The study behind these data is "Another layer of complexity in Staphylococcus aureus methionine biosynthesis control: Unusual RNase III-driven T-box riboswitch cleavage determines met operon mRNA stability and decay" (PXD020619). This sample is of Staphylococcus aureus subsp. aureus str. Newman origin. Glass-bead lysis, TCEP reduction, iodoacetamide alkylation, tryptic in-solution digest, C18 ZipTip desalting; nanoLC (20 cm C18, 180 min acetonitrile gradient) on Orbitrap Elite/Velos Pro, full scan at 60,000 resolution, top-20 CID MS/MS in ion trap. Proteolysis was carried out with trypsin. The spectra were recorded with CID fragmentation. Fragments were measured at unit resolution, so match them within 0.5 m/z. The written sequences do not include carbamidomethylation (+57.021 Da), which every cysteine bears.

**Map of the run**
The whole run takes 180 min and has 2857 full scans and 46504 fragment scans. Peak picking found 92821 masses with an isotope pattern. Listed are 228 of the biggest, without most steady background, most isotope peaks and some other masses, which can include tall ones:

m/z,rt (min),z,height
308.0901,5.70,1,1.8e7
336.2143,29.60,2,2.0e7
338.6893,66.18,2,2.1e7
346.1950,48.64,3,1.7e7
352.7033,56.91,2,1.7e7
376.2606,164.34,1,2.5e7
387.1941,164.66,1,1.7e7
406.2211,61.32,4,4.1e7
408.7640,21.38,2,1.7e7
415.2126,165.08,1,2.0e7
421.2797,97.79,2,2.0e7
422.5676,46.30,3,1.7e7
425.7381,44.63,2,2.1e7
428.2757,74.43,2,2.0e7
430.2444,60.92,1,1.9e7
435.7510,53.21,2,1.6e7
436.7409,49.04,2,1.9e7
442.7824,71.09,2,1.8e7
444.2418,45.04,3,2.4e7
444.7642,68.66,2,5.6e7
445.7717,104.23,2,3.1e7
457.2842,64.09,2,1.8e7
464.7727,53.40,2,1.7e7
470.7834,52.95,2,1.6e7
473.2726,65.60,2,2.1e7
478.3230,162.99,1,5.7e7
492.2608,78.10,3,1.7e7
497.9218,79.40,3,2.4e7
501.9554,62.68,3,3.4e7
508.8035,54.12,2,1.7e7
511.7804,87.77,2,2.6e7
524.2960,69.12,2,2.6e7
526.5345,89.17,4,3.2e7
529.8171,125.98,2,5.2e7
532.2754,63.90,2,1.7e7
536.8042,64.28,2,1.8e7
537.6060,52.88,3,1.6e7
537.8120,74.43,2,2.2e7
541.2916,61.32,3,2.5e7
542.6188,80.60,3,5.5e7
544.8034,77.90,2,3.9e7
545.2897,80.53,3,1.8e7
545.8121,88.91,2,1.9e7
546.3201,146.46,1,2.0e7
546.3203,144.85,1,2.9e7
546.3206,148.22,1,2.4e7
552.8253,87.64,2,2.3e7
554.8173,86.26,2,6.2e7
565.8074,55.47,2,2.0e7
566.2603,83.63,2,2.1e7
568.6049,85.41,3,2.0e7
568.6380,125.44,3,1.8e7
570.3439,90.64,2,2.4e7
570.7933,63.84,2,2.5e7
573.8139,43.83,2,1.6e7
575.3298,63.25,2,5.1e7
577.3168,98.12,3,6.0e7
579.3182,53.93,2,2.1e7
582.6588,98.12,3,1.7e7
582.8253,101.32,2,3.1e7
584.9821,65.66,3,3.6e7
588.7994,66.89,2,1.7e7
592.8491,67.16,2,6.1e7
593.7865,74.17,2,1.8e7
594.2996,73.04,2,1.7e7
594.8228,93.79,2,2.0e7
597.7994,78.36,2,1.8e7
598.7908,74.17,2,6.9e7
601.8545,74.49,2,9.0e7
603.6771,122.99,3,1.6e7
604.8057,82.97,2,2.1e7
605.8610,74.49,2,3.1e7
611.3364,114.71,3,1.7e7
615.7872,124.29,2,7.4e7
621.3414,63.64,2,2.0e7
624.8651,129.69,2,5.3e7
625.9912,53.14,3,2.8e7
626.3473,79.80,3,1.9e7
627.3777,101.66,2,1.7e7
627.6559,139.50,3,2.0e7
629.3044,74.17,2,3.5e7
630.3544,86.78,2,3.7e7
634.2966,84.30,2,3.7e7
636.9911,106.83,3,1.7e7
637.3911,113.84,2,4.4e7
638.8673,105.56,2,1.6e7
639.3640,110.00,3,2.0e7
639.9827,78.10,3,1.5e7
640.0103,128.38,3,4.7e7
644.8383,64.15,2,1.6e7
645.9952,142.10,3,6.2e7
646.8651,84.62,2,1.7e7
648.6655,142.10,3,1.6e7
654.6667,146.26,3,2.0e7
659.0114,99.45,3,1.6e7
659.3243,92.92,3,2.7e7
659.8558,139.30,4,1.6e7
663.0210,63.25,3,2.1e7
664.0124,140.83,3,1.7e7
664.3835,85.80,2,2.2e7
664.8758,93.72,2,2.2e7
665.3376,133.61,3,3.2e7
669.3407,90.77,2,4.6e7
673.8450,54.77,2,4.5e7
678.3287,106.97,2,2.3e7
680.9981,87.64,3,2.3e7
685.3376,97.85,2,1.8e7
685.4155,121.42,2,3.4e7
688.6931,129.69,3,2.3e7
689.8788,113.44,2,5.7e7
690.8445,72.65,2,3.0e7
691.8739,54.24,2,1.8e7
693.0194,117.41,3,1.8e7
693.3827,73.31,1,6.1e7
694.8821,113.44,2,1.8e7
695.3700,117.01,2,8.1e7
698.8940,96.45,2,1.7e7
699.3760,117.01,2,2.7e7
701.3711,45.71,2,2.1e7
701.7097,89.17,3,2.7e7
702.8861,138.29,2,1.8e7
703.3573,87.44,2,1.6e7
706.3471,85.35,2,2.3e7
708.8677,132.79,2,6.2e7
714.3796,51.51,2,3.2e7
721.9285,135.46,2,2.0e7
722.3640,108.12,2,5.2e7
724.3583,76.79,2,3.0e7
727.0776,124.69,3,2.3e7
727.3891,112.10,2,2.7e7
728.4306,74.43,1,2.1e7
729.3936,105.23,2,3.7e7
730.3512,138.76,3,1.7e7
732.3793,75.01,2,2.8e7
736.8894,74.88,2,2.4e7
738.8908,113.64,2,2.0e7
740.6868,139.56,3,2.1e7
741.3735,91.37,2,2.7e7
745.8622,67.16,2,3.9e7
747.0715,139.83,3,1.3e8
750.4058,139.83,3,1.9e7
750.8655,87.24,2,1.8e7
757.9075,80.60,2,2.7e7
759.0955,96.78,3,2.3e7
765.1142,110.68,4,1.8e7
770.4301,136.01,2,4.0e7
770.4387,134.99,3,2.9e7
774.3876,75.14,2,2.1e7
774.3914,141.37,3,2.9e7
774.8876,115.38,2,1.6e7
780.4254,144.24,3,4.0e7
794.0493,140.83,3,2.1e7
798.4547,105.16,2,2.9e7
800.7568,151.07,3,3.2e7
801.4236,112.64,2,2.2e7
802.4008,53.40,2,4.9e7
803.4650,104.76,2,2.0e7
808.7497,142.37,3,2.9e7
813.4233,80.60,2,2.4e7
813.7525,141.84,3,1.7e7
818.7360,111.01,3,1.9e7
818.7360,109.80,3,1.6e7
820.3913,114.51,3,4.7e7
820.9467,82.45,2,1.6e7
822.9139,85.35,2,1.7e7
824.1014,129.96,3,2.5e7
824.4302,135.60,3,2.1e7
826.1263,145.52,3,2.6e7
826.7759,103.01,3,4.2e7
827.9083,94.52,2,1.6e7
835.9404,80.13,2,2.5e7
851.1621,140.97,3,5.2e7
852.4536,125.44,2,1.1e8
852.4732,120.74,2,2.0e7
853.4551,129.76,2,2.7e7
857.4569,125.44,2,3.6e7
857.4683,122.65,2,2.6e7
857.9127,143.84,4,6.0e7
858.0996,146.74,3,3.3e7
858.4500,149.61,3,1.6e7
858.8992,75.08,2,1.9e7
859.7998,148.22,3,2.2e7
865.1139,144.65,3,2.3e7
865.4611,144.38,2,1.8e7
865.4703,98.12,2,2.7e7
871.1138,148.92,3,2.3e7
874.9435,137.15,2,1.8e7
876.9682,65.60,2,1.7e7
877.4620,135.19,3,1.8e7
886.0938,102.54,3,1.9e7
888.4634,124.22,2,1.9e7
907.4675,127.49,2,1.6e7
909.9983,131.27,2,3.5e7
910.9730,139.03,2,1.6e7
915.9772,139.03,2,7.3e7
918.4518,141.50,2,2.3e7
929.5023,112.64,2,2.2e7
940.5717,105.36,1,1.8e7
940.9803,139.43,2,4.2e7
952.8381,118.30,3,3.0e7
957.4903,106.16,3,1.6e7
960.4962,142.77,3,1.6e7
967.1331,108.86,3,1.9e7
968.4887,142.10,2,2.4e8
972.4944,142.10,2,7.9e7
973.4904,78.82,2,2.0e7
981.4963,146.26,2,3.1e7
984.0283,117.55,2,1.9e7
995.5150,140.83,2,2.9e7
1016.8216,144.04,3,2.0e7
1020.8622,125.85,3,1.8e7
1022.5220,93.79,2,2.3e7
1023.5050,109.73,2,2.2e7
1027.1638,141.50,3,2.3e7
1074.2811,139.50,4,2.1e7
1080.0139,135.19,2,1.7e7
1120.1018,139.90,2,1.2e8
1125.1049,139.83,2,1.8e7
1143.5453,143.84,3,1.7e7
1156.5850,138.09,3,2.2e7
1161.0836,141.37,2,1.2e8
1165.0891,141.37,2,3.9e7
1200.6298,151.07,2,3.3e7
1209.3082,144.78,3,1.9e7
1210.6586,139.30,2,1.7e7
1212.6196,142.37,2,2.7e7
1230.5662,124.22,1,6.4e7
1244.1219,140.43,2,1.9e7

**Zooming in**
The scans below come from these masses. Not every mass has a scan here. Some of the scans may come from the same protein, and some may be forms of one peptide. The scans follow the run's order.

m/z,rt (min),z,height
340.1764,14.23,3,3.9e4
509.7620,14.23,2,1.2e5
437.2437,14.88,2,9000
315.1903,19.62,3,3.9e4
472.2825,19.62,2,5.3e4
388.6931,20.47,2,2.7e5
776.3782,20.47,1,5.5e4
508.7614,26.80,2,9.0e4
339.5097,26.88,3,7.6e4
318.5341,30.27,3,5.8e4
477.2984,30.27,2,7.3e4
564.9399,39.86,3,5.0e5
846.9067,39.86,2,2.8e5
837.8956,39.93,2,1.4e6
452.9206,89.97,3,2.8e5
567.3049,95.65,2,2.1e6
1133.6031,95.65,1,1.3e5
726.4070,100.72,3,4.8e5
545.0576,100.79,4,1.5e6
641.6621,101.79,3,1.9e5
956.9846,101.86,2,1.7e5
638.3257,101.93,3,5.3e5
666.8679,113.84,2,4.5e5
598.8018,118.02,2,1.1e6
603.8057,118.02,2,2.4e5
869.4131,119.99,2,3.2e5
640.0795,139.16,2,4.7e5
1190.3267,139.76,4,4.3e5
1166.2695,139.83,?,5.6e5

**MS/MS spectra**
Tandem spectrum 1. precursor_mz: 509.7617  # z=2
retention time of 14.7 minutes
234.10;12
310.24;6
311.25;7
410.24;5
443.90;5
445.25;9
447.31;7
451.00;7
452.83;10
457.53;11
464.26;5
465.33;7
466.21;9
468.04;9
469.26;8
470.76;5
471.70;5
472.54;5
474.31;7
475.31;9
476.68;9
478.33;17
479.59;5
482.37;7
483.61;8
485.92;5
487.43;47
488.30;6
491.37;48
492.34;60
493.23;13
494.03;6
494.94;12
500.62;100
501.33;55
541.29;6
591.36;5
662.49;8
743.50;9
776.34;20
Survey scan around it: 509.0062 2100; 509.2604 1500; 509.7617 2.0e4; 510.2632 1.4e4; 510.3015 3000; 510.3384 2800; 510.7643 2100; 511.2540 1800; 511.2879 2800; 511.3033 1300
Putative peptide: NKNALSDKE 99%
Annotation: 410.24: b4-H2O, 452.83: y8++, 478.33: y4, 500.62: p-H2O++, 541.29: b5, 591.36: y5, 662.49: y6, 743.50: b7, 776.34: y7

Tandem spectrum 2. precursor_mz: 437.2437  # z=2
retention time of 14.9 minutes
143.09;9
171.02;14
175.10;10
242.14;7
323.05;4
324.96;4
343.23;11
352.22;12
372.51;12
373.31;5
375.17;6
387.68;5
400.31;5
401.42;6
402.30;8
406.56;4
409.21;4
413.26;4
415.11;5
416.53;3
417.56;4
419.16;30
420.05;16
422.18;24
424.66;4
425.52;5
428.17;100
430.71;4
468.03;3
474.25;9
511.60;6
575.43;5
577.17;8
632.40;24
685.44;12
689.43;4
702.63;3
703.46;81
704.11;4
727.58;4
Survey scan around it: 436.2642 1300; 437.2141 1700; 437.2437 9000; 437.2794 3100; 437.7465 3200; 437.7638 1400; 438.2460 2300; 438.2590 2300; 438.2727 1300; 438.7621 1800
Putative peptide: AVAGTVNNK 99%
Annotation: 143.09: a2, 171.02: b2, 242.14: b3, 343.23: y7-H2O++, 352.22: y7++, 375.17: y3, 400.31: b5, 428.17: p-H2O++, 474.25: y4, 575.43: y5, 632.40: y6, 685.44: y7-H2O, 703.46: y7, 727.58: b8

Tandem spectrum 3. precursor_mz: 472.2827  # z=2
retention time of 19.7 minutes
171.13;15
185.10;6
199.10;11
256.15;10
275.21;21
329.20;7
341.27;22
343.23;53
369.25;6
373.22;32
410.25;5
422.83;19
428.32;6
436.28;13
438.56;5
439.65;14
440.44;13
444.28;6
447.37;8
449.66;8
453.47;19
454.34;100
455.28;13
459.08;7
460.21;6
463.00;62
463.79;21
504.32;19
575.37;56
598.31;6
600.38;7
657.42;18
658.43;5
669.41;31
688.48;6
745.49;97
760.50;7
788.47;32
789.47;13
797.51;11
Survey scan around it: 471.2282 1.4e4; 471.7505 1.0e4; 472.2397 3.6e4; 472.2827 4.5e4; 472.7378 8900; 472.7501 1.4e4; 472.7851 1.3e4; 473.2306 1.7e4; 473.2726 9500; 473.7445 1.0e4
Putative peptide: VVGIAGGDKK 99%
Annotation: 171.13: a2, 199.10: b2, 256.15: b3, 275.21: y2, 341.27: a4, 369.25: b4, 373.22: y8++ or y3-NH3, 422.83: y9++, 447.37: y4, 463.00: p-H2O++, 504.32: y5, 575.37: y6, 669.41: b8, 688.48: y7, 745.49: y8, 797.51: b9

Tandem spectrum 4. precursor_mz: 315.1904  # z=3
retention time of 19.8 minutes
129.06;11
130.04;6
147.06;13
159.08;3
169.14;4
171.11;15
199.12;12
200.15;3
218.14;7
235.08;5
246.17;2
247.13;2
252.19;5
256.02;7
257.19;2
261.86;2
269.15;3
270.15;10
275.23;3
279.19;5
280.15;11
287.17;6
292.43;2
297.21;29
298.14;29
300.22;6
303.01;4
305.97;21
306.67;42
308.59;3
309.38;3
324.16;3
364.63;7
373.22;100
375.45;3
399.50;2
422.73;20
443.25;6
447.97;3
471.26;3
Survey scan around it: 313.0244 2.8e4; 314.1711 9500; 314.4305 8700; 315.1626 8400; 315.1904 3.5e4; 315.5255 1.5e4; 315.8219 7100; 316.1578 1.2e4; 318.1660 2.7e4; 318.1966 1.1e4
The same neutral mass as scan 3, at another charge and at about the same time. The peaks in common include scan 3's b2, y2 and y9++.
Putative peptide: VVGIAGGDKK 98%
Annotation: 147.06: y1, 171.11: a2, 199.12: b2, 275.23: y2, 373.22: y8++, 422.73: y9++

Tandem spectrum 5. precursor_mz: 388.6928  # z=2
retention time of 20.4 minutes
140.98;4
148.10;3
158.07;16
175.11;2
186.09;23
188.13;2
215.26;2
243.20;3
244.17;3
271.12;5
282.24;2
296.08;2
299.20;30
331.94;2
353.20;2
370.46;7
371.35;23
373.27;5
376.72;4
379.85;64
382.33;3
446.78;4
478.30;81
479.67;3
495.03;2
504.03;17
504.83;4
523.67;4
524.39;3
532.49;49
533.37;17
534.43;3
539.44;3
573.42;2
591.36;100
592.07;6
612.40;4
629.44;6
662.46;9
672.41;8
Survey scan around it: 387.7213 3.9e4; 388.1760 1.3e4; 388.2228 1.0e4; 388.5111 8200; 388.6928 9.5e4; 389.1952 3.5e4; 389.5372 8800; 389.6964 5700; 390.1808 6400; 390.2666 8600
Against scan 1, the neutral mass is about 242.14 Da lighter. Shared peaks include that scan's y4, y5 and y6. Moved by the same mass: scan 1's b5 to 299.20 (b3 here).
Putative peptide: NALSDKE 95%
Annotation: 148.10: y1, 158.07: a2, 186.09: b2, 282.24: b3-NH3, 299.20: b3, 373.27: y3-H2O, 379.85: p-H2O++, 478.30: y4, 573.42: y5-H2O, 591.36: y5, 612.40: b6-NH3, 629.44: b6, 662.46: y6

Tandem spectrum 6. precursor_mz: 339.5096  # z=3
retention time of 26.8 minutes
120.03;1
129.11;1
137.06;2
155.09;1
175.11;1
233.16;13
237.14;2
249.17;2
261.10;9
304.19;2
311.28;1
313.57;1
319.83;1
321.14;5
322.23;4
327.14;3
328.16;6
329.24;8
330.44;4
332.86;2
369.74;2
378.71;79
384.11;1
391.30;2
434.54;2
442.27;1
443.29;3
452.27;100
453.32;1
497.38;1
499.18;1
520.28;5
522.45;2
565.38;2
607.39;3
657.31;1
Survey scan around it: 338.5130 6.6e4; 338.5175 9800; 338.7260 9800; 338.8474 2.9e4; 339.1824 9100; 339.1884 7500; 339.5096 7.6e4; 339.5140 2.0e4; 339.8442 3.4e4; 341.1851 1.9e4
Putative peptide: IFVHESER 99%
Annotation: 233.16: a2, 261.10: b2, 329.24: y5++, 369.74: y6-H2O++, 378.71: y6++, 443.29: y7-H2O++, 452.27: y7++, 520.28: y4

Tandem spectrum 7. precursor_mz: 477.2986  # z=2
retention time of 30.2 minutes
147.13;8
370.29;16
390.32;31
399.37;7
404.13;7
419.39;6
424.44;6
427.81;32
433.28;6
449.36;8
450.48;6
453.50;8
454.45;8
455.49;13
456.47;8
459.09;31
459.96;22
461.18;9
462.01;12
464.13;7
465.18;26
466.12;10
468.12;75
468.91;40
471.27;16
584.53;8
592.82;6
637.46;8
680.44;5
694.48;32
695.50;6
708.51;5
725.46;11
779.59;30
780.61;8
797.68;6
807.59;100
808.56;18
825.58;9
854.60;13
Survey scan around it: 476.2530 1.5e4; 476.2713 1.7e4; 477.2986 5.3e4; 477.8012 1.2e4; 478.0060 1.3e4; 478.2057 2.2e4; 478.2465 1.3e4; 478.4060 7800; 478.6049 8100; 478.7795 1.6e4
Putative peptide: VGGRLPGGIK 99%
Annotation: 147.13: y1, 370.29: b4, 399.37: y8++, 427.81: y9++, 454.45: y5-NH3, 468.12: p-H2O++, 471.27: y5, 584.53: y6, 637.46: b7, 694.48: b8, 695.50: b8 iso1, 779.59: a9 or y8-H2O, 797.68: y8, 807.59: b9, 808.56: b9 iso1, 854.60: y9

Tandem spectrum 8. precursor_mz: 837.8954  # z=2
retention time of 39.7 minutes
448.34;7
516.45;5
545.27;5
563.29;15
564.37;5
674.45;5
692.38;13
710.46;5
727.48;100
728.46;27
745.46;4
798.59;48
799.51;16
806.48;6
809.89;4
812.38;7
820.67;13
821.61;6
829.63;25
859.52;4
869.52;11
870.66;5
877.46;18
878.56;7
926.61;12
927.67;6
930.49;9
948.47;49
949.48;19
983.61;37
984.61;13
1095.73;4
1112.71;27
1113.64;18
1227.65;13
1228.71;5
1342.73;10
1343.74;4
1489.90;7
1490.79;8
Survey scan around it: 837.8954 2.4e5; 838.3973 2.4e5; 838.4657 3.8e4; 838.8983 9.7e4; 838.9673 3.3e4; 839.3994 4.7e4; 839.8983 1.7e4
Putative peptide: GKFDDEGGAAPNNNLR 99%
Annotation: 448.34: b4, 516.45: y4, 545.27: b5-H2O, 563.29: b5, 564.37: b5 iso1, 674.45: b6-H2O, 692.38: b6, 710.46: y6-NH3, 727.48: y6, 728.46: y6 iso1, 745.46: y14++, 798.59: y7, 799.51: y7 iso1, 806.48: b8, 859.52: b9-H2O, 869.52: y8, 870.66: y8 iso1, 877.46: b9, 878.56: b9 iso1, 926.61: y9, 927.67: y9 iso1, 930.49: b10-H2O, 948.47: b10, 949.48: b10 iso1, 983.61: y10, 984.61: y10 iso1, 1095.73: y11-NH3, 1112.71: y11, 1113.64: y11 iso1, 1227.65: y12, 1228.71: y12 iso1, 1342.73: y13, 1343.74: y13 iso1, 1489.90: y14

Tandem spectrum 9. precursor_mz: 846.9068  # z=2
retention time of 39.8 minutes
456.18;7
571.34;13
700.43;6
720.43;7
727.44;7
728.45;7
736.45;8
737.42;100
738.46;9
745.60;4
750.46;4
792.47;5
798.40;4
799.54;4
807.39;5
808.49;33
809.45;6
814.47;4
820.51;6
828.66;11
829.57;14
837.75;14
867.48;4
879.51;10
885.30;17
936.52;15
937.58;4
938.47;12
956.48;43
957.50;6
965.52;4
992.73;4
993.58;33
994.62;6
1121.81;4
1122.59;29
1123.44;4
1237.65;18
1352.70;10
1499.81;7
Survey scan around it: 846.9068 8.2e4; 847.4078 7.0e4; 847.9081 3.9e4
Putative peptide: GK[Label:13C(6)15N(2)]FDDEGGAAPNNNLR[Label:13C(6)15N(4)] 99%
Annotation: 456.18: b4, 571.34: b5, 700.43: b6, 720.43: y6-NH3, 737.42: y6, 738.46: y6 iso1, 750.46: y14++, 808.49: y7, 809.45: y7 iso1, 814.47: b8, 837.75: p-H2O++, 867.48: b9-H2O, 879.51: y8, 885.30: b9, 936.52: y9, 937.58: y9 iso1, 938.47: b10-H2O, 956.48: b10, 957.50: b10 iso1, 993.58: y10, 994.62: y10 iso1, 1122.59: y11, 1123.44: y11 iso1, 1237.65: y12, 1352.70: y13, 1499.81: y14

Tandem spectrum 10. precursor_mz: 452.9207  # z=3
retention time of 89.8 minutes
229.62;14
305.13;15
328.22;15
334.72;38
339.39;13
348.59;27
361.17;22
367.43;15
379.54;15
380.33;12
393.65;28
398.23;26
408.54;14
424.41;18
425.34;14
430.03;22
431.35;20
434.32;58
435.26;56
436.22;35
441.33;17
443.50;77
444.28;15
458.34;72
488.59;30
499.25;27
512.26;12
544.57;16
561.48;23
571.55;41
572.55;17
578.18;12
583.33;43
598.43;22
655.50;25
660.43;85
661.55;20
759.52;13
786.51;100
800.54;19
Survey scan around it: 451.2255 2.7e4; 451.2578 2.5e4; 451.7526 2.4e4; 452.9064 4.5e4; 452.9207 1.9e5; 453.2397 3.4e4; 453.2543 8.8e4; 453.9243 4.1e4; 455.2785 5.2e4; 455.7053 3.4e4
Putative peptide: KGDVVVGMLPWR 99%
Annotation: 328.22: b7++, 361.17: y2, 393.65: b8++, 430.03: y7++, 441.33: y3-NH3 or b9-H2O++, 458.34: y3, 499.25: b5 or b10++, 571.55: y4, 572.55: y4 iso1, 598.43: b6, 655.50: b7, 759.52: y6, 786.51: b8

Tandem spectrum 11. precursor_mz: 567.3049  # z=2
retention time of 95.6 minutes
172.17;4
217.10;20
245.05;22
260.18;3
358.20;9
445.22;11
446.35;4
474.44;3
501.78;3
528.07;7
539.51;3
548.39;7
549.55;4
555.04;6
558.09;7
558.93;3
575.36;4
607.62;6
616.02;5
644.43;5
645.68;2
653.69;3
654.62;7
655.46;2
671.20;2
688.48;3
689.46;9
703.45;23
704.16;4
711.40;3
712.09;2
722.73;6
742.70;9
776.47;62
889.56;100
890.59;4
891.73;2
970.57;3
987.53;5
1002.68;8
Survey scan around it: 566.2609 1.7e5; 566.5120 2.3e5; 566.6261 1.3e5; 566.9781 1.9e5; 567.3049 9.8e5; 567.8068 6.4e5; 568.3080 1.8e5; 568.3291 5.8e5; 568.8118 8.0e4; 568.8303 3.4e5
Putative peptide: MLISNEWLK 99%
Annotation: 217.10: a2, 245.05: b2, 260.18: y2, 358.20: b3, 445.22: b4, 446.35: y3, 501.78: y8++, 575.36: y4, 688.48: b6, 689.46: y5, 776.47: y6, 889.56: y7, 890.59: y7 iso1, 970.57: b8-NH3, 987.53: b8, 1002.68: y8

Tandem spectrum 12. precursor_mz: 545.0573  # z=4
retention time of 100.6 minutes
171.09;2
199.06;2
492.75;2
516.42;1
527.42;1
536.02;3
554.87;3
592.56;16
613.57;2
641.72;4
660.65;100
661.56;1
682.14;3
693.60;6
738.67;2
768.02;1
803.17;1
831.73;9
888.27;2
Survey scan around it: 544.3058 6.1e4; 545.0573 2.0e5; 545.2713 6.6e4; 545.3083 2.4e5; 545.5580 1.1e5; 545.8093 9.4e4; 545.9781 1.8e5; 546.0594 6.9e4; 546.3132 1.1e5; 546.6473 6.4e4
Putative peptide: VVGFIGELHPILAADNDLKR 99%
Annotation: 516.42: b5, 536.02: y14+++, 554.87: y15+++, 592.56: y16+++, 613.57: y11++, 641.72: y17+++, 660.65: y18+++, 682.14: y12++, 693.60: y19+++, 831.73: y15++ or y7

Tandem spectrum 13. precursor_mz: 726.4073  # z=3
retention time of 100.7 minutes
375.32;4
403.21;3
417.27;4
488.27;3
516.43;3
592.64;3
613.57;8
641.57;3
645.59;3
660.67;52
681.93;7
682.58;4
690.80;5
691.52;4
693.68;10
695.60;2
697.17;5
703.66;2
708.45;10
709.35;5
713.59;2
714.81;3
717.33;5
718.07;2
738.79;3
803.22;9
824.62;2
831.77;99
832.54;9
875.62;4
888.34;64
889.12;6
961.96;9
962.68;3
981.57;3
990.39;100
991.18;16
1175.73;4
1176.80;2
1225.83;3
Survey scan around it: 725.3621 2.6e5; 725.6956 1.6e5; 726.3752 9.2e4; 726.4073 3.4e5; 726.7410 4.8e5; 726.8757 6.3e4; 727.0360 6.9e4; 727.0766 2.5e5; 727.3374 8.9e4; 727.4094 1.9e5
The same neutral mass as scan 12, in a different charge state and at about the same time. Shared peaks include that scan's y11++, y12++, y18+++ and y19+++.
Putative peptide: VVGFIGELHPILAADNDLKR 99%
Annotation: 403.21: b4, 613.57: y11++, 660.67: y18+++, 681.93: y12++, 693.68: y19+++, 803.22: y14++, 831.77: y15++, 888.34: y16++, 961.96: y17++, 990.39: y18++, 1225.83: y11

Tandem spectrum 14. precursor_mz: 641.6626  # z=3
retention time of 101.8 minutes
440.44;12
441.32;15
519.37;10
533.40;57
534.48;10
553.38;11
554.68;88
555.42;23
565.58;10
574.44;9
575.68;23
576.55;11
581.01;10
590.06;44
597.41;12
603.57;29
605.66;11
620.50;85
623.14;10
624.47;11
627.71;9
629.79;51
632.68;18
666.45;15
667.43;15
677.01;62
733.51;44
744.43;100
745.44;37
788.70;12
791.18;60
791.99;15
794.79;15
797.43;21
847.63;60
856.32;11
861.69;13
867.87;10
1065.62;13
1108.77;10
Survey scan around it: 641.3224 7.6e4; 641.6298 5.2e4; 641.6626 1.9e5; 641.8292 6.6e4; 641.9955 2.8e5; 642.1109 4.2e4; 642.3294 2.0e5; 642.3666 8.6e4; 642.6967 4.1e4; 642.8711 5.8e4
Putative peptide: QTIDLLMPMSEAHASLR[Label:13C(6)15N(4)] 90%
Annotation: 553.38: b5-H2O, 554.68: y10++, 565.58: y15+++ or b10++, 620.50: y11++, 667.43: b6-NH3, 677.01: y12++, 733.51: y13++, 791.18: y14++, 797.43: b7-H2O, 847.63: y15++

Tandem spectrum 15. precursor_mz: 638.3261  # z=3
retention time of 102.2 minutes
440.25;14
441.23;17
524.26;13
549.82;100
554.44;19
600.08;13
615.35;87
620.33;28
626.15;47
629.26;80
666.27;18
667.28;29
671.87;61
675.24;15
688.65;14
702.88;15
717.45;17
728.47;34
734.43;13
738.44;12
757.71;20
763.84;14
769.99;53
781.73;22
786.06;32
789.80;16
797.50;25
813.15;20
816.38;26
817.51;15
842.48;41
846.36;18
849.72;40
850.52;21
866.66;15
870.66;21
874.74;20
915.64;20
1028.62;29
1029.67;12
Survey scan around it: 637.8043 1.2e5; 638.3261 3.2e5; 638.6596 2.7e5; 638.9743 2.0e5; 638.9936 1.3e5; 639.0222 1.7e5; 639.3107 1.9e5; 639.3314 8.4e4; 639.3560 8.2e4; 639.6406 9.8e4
Against scan 14, the neutral mass is about 10.01 Da lighter. Moved by the same mass, divided by the ion's charge: scan 14's y10++ to 549.82, y11++ to 615.35, y12++ to 671.87, y13++ to 728.47, y14++ to 786.06.
Putative peptide: QTIDLLMPMSEAHASLR 99%
Annotation: 440.25: b4-H2O, 441.23: b4-NH3, 549.82: y10++, 615.35: y11++, 666.27: b12++ or b6-H2O, 667.28: b6-NH3, 671.87: y12++, 728.47: y13++, 734.43: b13++, 769.99: b14++, 786.06: y14++, 797.50: b7-H2O, 842.48: y15++

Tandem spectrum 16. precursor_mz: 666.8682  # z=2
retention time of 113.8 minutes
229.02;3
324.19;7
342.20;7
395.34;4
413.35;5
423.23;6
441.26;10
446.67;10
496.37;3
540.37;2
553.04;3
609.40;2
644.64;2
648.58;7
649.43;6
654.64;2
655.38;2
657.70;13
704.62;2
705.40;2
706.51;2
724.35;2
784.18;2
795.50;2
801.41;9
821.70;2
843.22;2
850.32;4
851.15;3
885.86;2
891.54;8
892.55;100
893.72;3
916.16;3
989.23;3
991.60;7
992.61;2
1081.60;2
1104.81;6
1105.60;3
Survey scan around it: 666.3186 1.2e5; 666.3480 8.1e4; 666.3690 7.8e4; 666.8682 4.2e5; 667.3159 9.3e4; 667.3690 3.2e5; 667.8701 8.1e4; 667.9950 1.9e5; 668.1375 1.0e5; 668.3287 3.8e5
Putative peptide: EVLVPWEDLPK[Label:13C(6)15N(2)] 99%
Annotation: 229.02: b2, 324.19: b3-H2O, 342.20: b3, 413.35: a4, 423.23: b4-H2O, 441.26: b4, 446.67: y7++, 496.37: y8++, 553.04: y9++, 657.70: p-H2O++, 795.50: y6, 892.55: y7, 893.72: y7 iso1, 991.60: y8, 992.61: y8 iso1, 1081.60: b9, 1104.81: y9

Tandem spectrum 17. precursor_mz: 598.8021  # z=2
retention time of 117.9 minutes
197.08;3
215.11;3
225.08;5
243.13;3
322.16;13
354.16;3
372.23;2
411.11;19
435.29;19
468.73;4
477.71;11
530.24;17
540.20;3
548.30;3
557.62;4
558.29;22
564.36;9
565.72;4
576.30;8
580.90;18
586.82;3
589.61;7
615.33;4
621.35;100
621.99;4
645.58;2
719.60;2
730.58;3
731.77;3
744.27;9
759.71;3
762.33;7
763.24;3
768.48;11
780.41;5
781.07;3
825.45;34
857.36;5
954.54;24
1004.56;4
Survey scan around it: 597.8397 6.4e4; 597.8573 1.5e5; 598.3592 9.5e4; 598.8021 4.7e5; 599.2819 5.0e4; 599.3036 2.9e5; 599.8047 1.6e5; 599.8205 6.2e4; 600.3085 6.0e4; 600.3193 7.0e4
Putative peptide: EIEGFGELFR 95%
Annotation: 215.11: a2, 225.08: b2-H2O, 243.13: b2, 322.16: y2, 354.16: b3-H2O, 372.23: b3, 411.11: b4-H2O, 435.29: y3, 477.71: y8++, 548.30: a5, 558.29: b5-H2O, 564.36: y4, 576.30: b5, 615.33: b6-H2O, 621.35: y5, 744.27: b7-H2O, 762.33: b7, 763.24: b7 iso1, 768.48: y6, 825.45: y7, 857.36: b8-H2O, 954.54: y8, 1004.56: b9-H2O

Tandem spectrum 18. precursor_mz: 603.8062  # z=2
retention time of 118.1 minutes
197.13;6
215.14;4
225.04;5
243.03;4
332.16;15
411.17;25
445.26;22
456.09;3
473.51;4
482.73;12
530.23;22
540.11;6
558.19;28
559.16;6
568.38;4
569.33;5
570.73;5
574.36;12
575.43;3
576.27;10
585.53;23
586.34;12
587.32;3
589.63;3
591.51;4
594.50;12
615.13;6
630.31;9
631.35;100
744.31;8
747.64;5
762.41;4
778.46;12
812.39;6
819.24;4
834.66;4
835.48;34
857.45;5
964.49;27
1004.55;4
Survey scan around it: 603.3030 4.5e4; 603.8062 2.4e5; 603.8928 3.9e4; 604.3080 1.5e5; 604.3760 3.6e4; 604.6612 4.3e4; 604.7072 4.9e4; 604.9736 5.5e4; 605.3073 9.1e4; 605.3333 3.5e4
Putative peptide: EIEGFGELFR[Label:13C(6)15N(4)] 50%; or ELEGFGELFR[Label:13C(6)15N(4)] 50%
Annotation (top candidate): 215.14: a2, 225.04: b2-H2O, 243.03: b2, 332.16: y2, 411.17: b4-H2O, 445.26: y3, 482.73: y8++, 558.19: b5-H2O, 559.16: b5-H2O iso1, 574.36: y4, 575.43: y4 iso1, 576.27: b5, 631.35: y5, 744.31: b7-H2O, 762.41: b7, 778.46: y6, 835.48: y7, 857.45: b8-H2O, 964.49: y8, 1004.55: b9-H2O

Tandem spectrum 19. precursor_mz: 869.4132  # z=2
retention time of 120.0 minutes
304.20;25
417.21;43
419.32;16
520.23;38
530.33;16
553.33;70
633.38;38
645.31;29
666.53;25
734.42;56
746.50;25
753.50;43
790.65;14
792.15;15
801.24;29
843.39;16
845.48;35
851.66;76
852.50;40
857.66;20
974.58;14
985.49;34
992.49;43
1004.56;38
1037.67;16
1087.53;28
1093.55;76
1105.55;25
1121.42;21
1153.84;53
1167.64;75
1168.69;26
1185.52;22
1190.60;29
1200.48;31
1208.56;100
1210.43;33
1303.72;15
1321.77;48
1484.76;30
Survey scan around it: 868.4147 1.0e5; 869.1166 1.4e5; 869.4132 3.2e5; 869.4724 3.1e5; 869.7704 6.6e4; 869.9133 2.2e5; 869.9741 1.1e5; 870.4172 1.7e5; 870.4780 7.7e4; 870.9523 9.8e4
Putative peptide: [Delta:H(2)C(2)]-LNYLDTEETLTDER 90%
Annotation: 304.20: y2, 417.21: b3, 419.32: y3, 520.23: y4, 530.33: b4, 633.38: y5, 645.31: b5, 734.42: y6, 746.50: b6, 974.58: y8-H2O, 992.49: y8, 1004.56: b8, 1087.53: b9-H2O, 1093.55: y9, 1105.55: b9, 1190.60: y10-H2O or a10, 1208.56: y10, 1303.72: y11-H2O, 1321.77: y11, 1484.76: y12

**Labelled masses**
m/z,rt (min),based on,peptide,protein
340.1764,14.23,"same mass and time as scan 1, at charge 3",NKNALSDKE,Uncharacterized protein (A0A0H3K8U0)
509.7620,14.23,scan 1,NKNALSDKE,Uncharacterized protein (A0A0H3K8U0)
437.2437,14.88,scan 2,AVAGTVNNK,moaB
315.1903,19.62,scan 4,VVGIAGGDKK,Uncharacterized protein (A0A0H3KI57)
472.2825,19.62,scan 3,VVGIAGGDKK,Uncharacterized protein (A0A0H3KI57)
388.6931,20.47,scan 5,NALSDKE,Uncharacterized protein (A0A0H3K8U0)
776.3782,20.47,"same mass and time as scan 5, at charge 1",NALSDKE,Uncharacterized protein (A0A0H3K8U0)
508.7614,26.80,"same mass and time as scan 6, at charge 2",IFVHESER,cvfB
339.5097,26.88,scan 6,IFVHESER,cvfB
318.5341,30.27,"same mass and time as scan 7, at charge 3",VGGRLPGGIK,pheT
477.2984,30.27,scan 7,VGGRLPGGIK,pheT
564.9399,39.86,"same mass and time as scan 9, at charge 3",GK[Label:13C(6)15N(2)]FDDEGGAAPNNNLR[Label:13C(6)15N(4)],Uncharacterized protein (A0A0H3K8U0)
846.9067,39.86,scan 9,GK[Label:13C(6)15N(2)]FDDEGGAAPNNNLR[Label:13C(6)15N(4)],Uncharacterized protein (A0A0H3K8U0)
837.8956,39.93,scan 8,GKFDDEGGAAPNNNLR,Uncharacterized protein (A0A0H3K8U0)
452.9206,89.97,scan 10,KGDVVVGMLPWR,Uncharacterized protein (A0A0H3KI57)
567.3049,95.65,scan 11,MLISNEWLK,pheT
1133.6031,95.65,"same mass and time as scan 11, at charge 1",MLISNEWLK,pheT
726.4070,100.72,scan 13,VVGFIGELHPILAADNDLKR,a variant or close relative of pheT
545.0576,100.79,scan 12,VVGFIGELHPILAADNDLKR,a variant or close relative of pheT
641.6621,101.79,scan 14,QTIDLLMPMSEAHASLR[Label:13C(6)15N(4)],pheT
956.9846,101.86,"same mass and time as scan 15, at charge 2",QTIDLLMPMSEAHASLR,pheT
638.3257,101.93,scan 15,QTIDLLMPMSEAHASLR,pheT
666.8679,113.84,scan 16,EVLVPWEDLPK[Label:13C(6)15N(2)],cvfB
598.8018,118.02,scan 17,EIEGFGELFR,moaB
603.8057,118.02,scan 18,EIEGFGELFR[Label:13C(6)15N(4)] (I or L uncertain),moaB
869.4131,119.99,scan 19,[Delta:H(2)C(2)]-LNYLDTEETLTDER,pheT
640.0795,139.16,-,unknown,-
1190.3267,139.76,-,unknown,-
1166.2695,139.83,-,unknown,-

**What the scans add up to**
- Scans 1, 5, 8 and 9: 3 peptides of Uncharacterized protein (NWMN_1645, A0A0H3K8U0). These scans cover residues 107-122 and 132-140 of its 140 residues.
- Scans 2, 17 and 18: 2 peptides of Molybdenum cofactor biosynthesis protein B (moaB, P65406). These scans cover residues 101-110 and 127-135 of its 168 residues.
- Scans 3, 4 and 10: 2 peptides of Uncharacterized protein (NWMN_2091, A0A0H3KI57). These scans cover residues 87-98 and 172-181 of its 333 residues.
- Scans 6 and 16: 2 peptides of Conserved virulence factor B (cvfB, Q99U93). These scans cover residues 101-111 and 184-191 of its 300 residues.
- Scans 7, 11, 12, 13, 14, 15 and 19: 5 peptides of Phenylalanine--tRNA ligase beta subunit (pheT, P67040) or of its close relatives.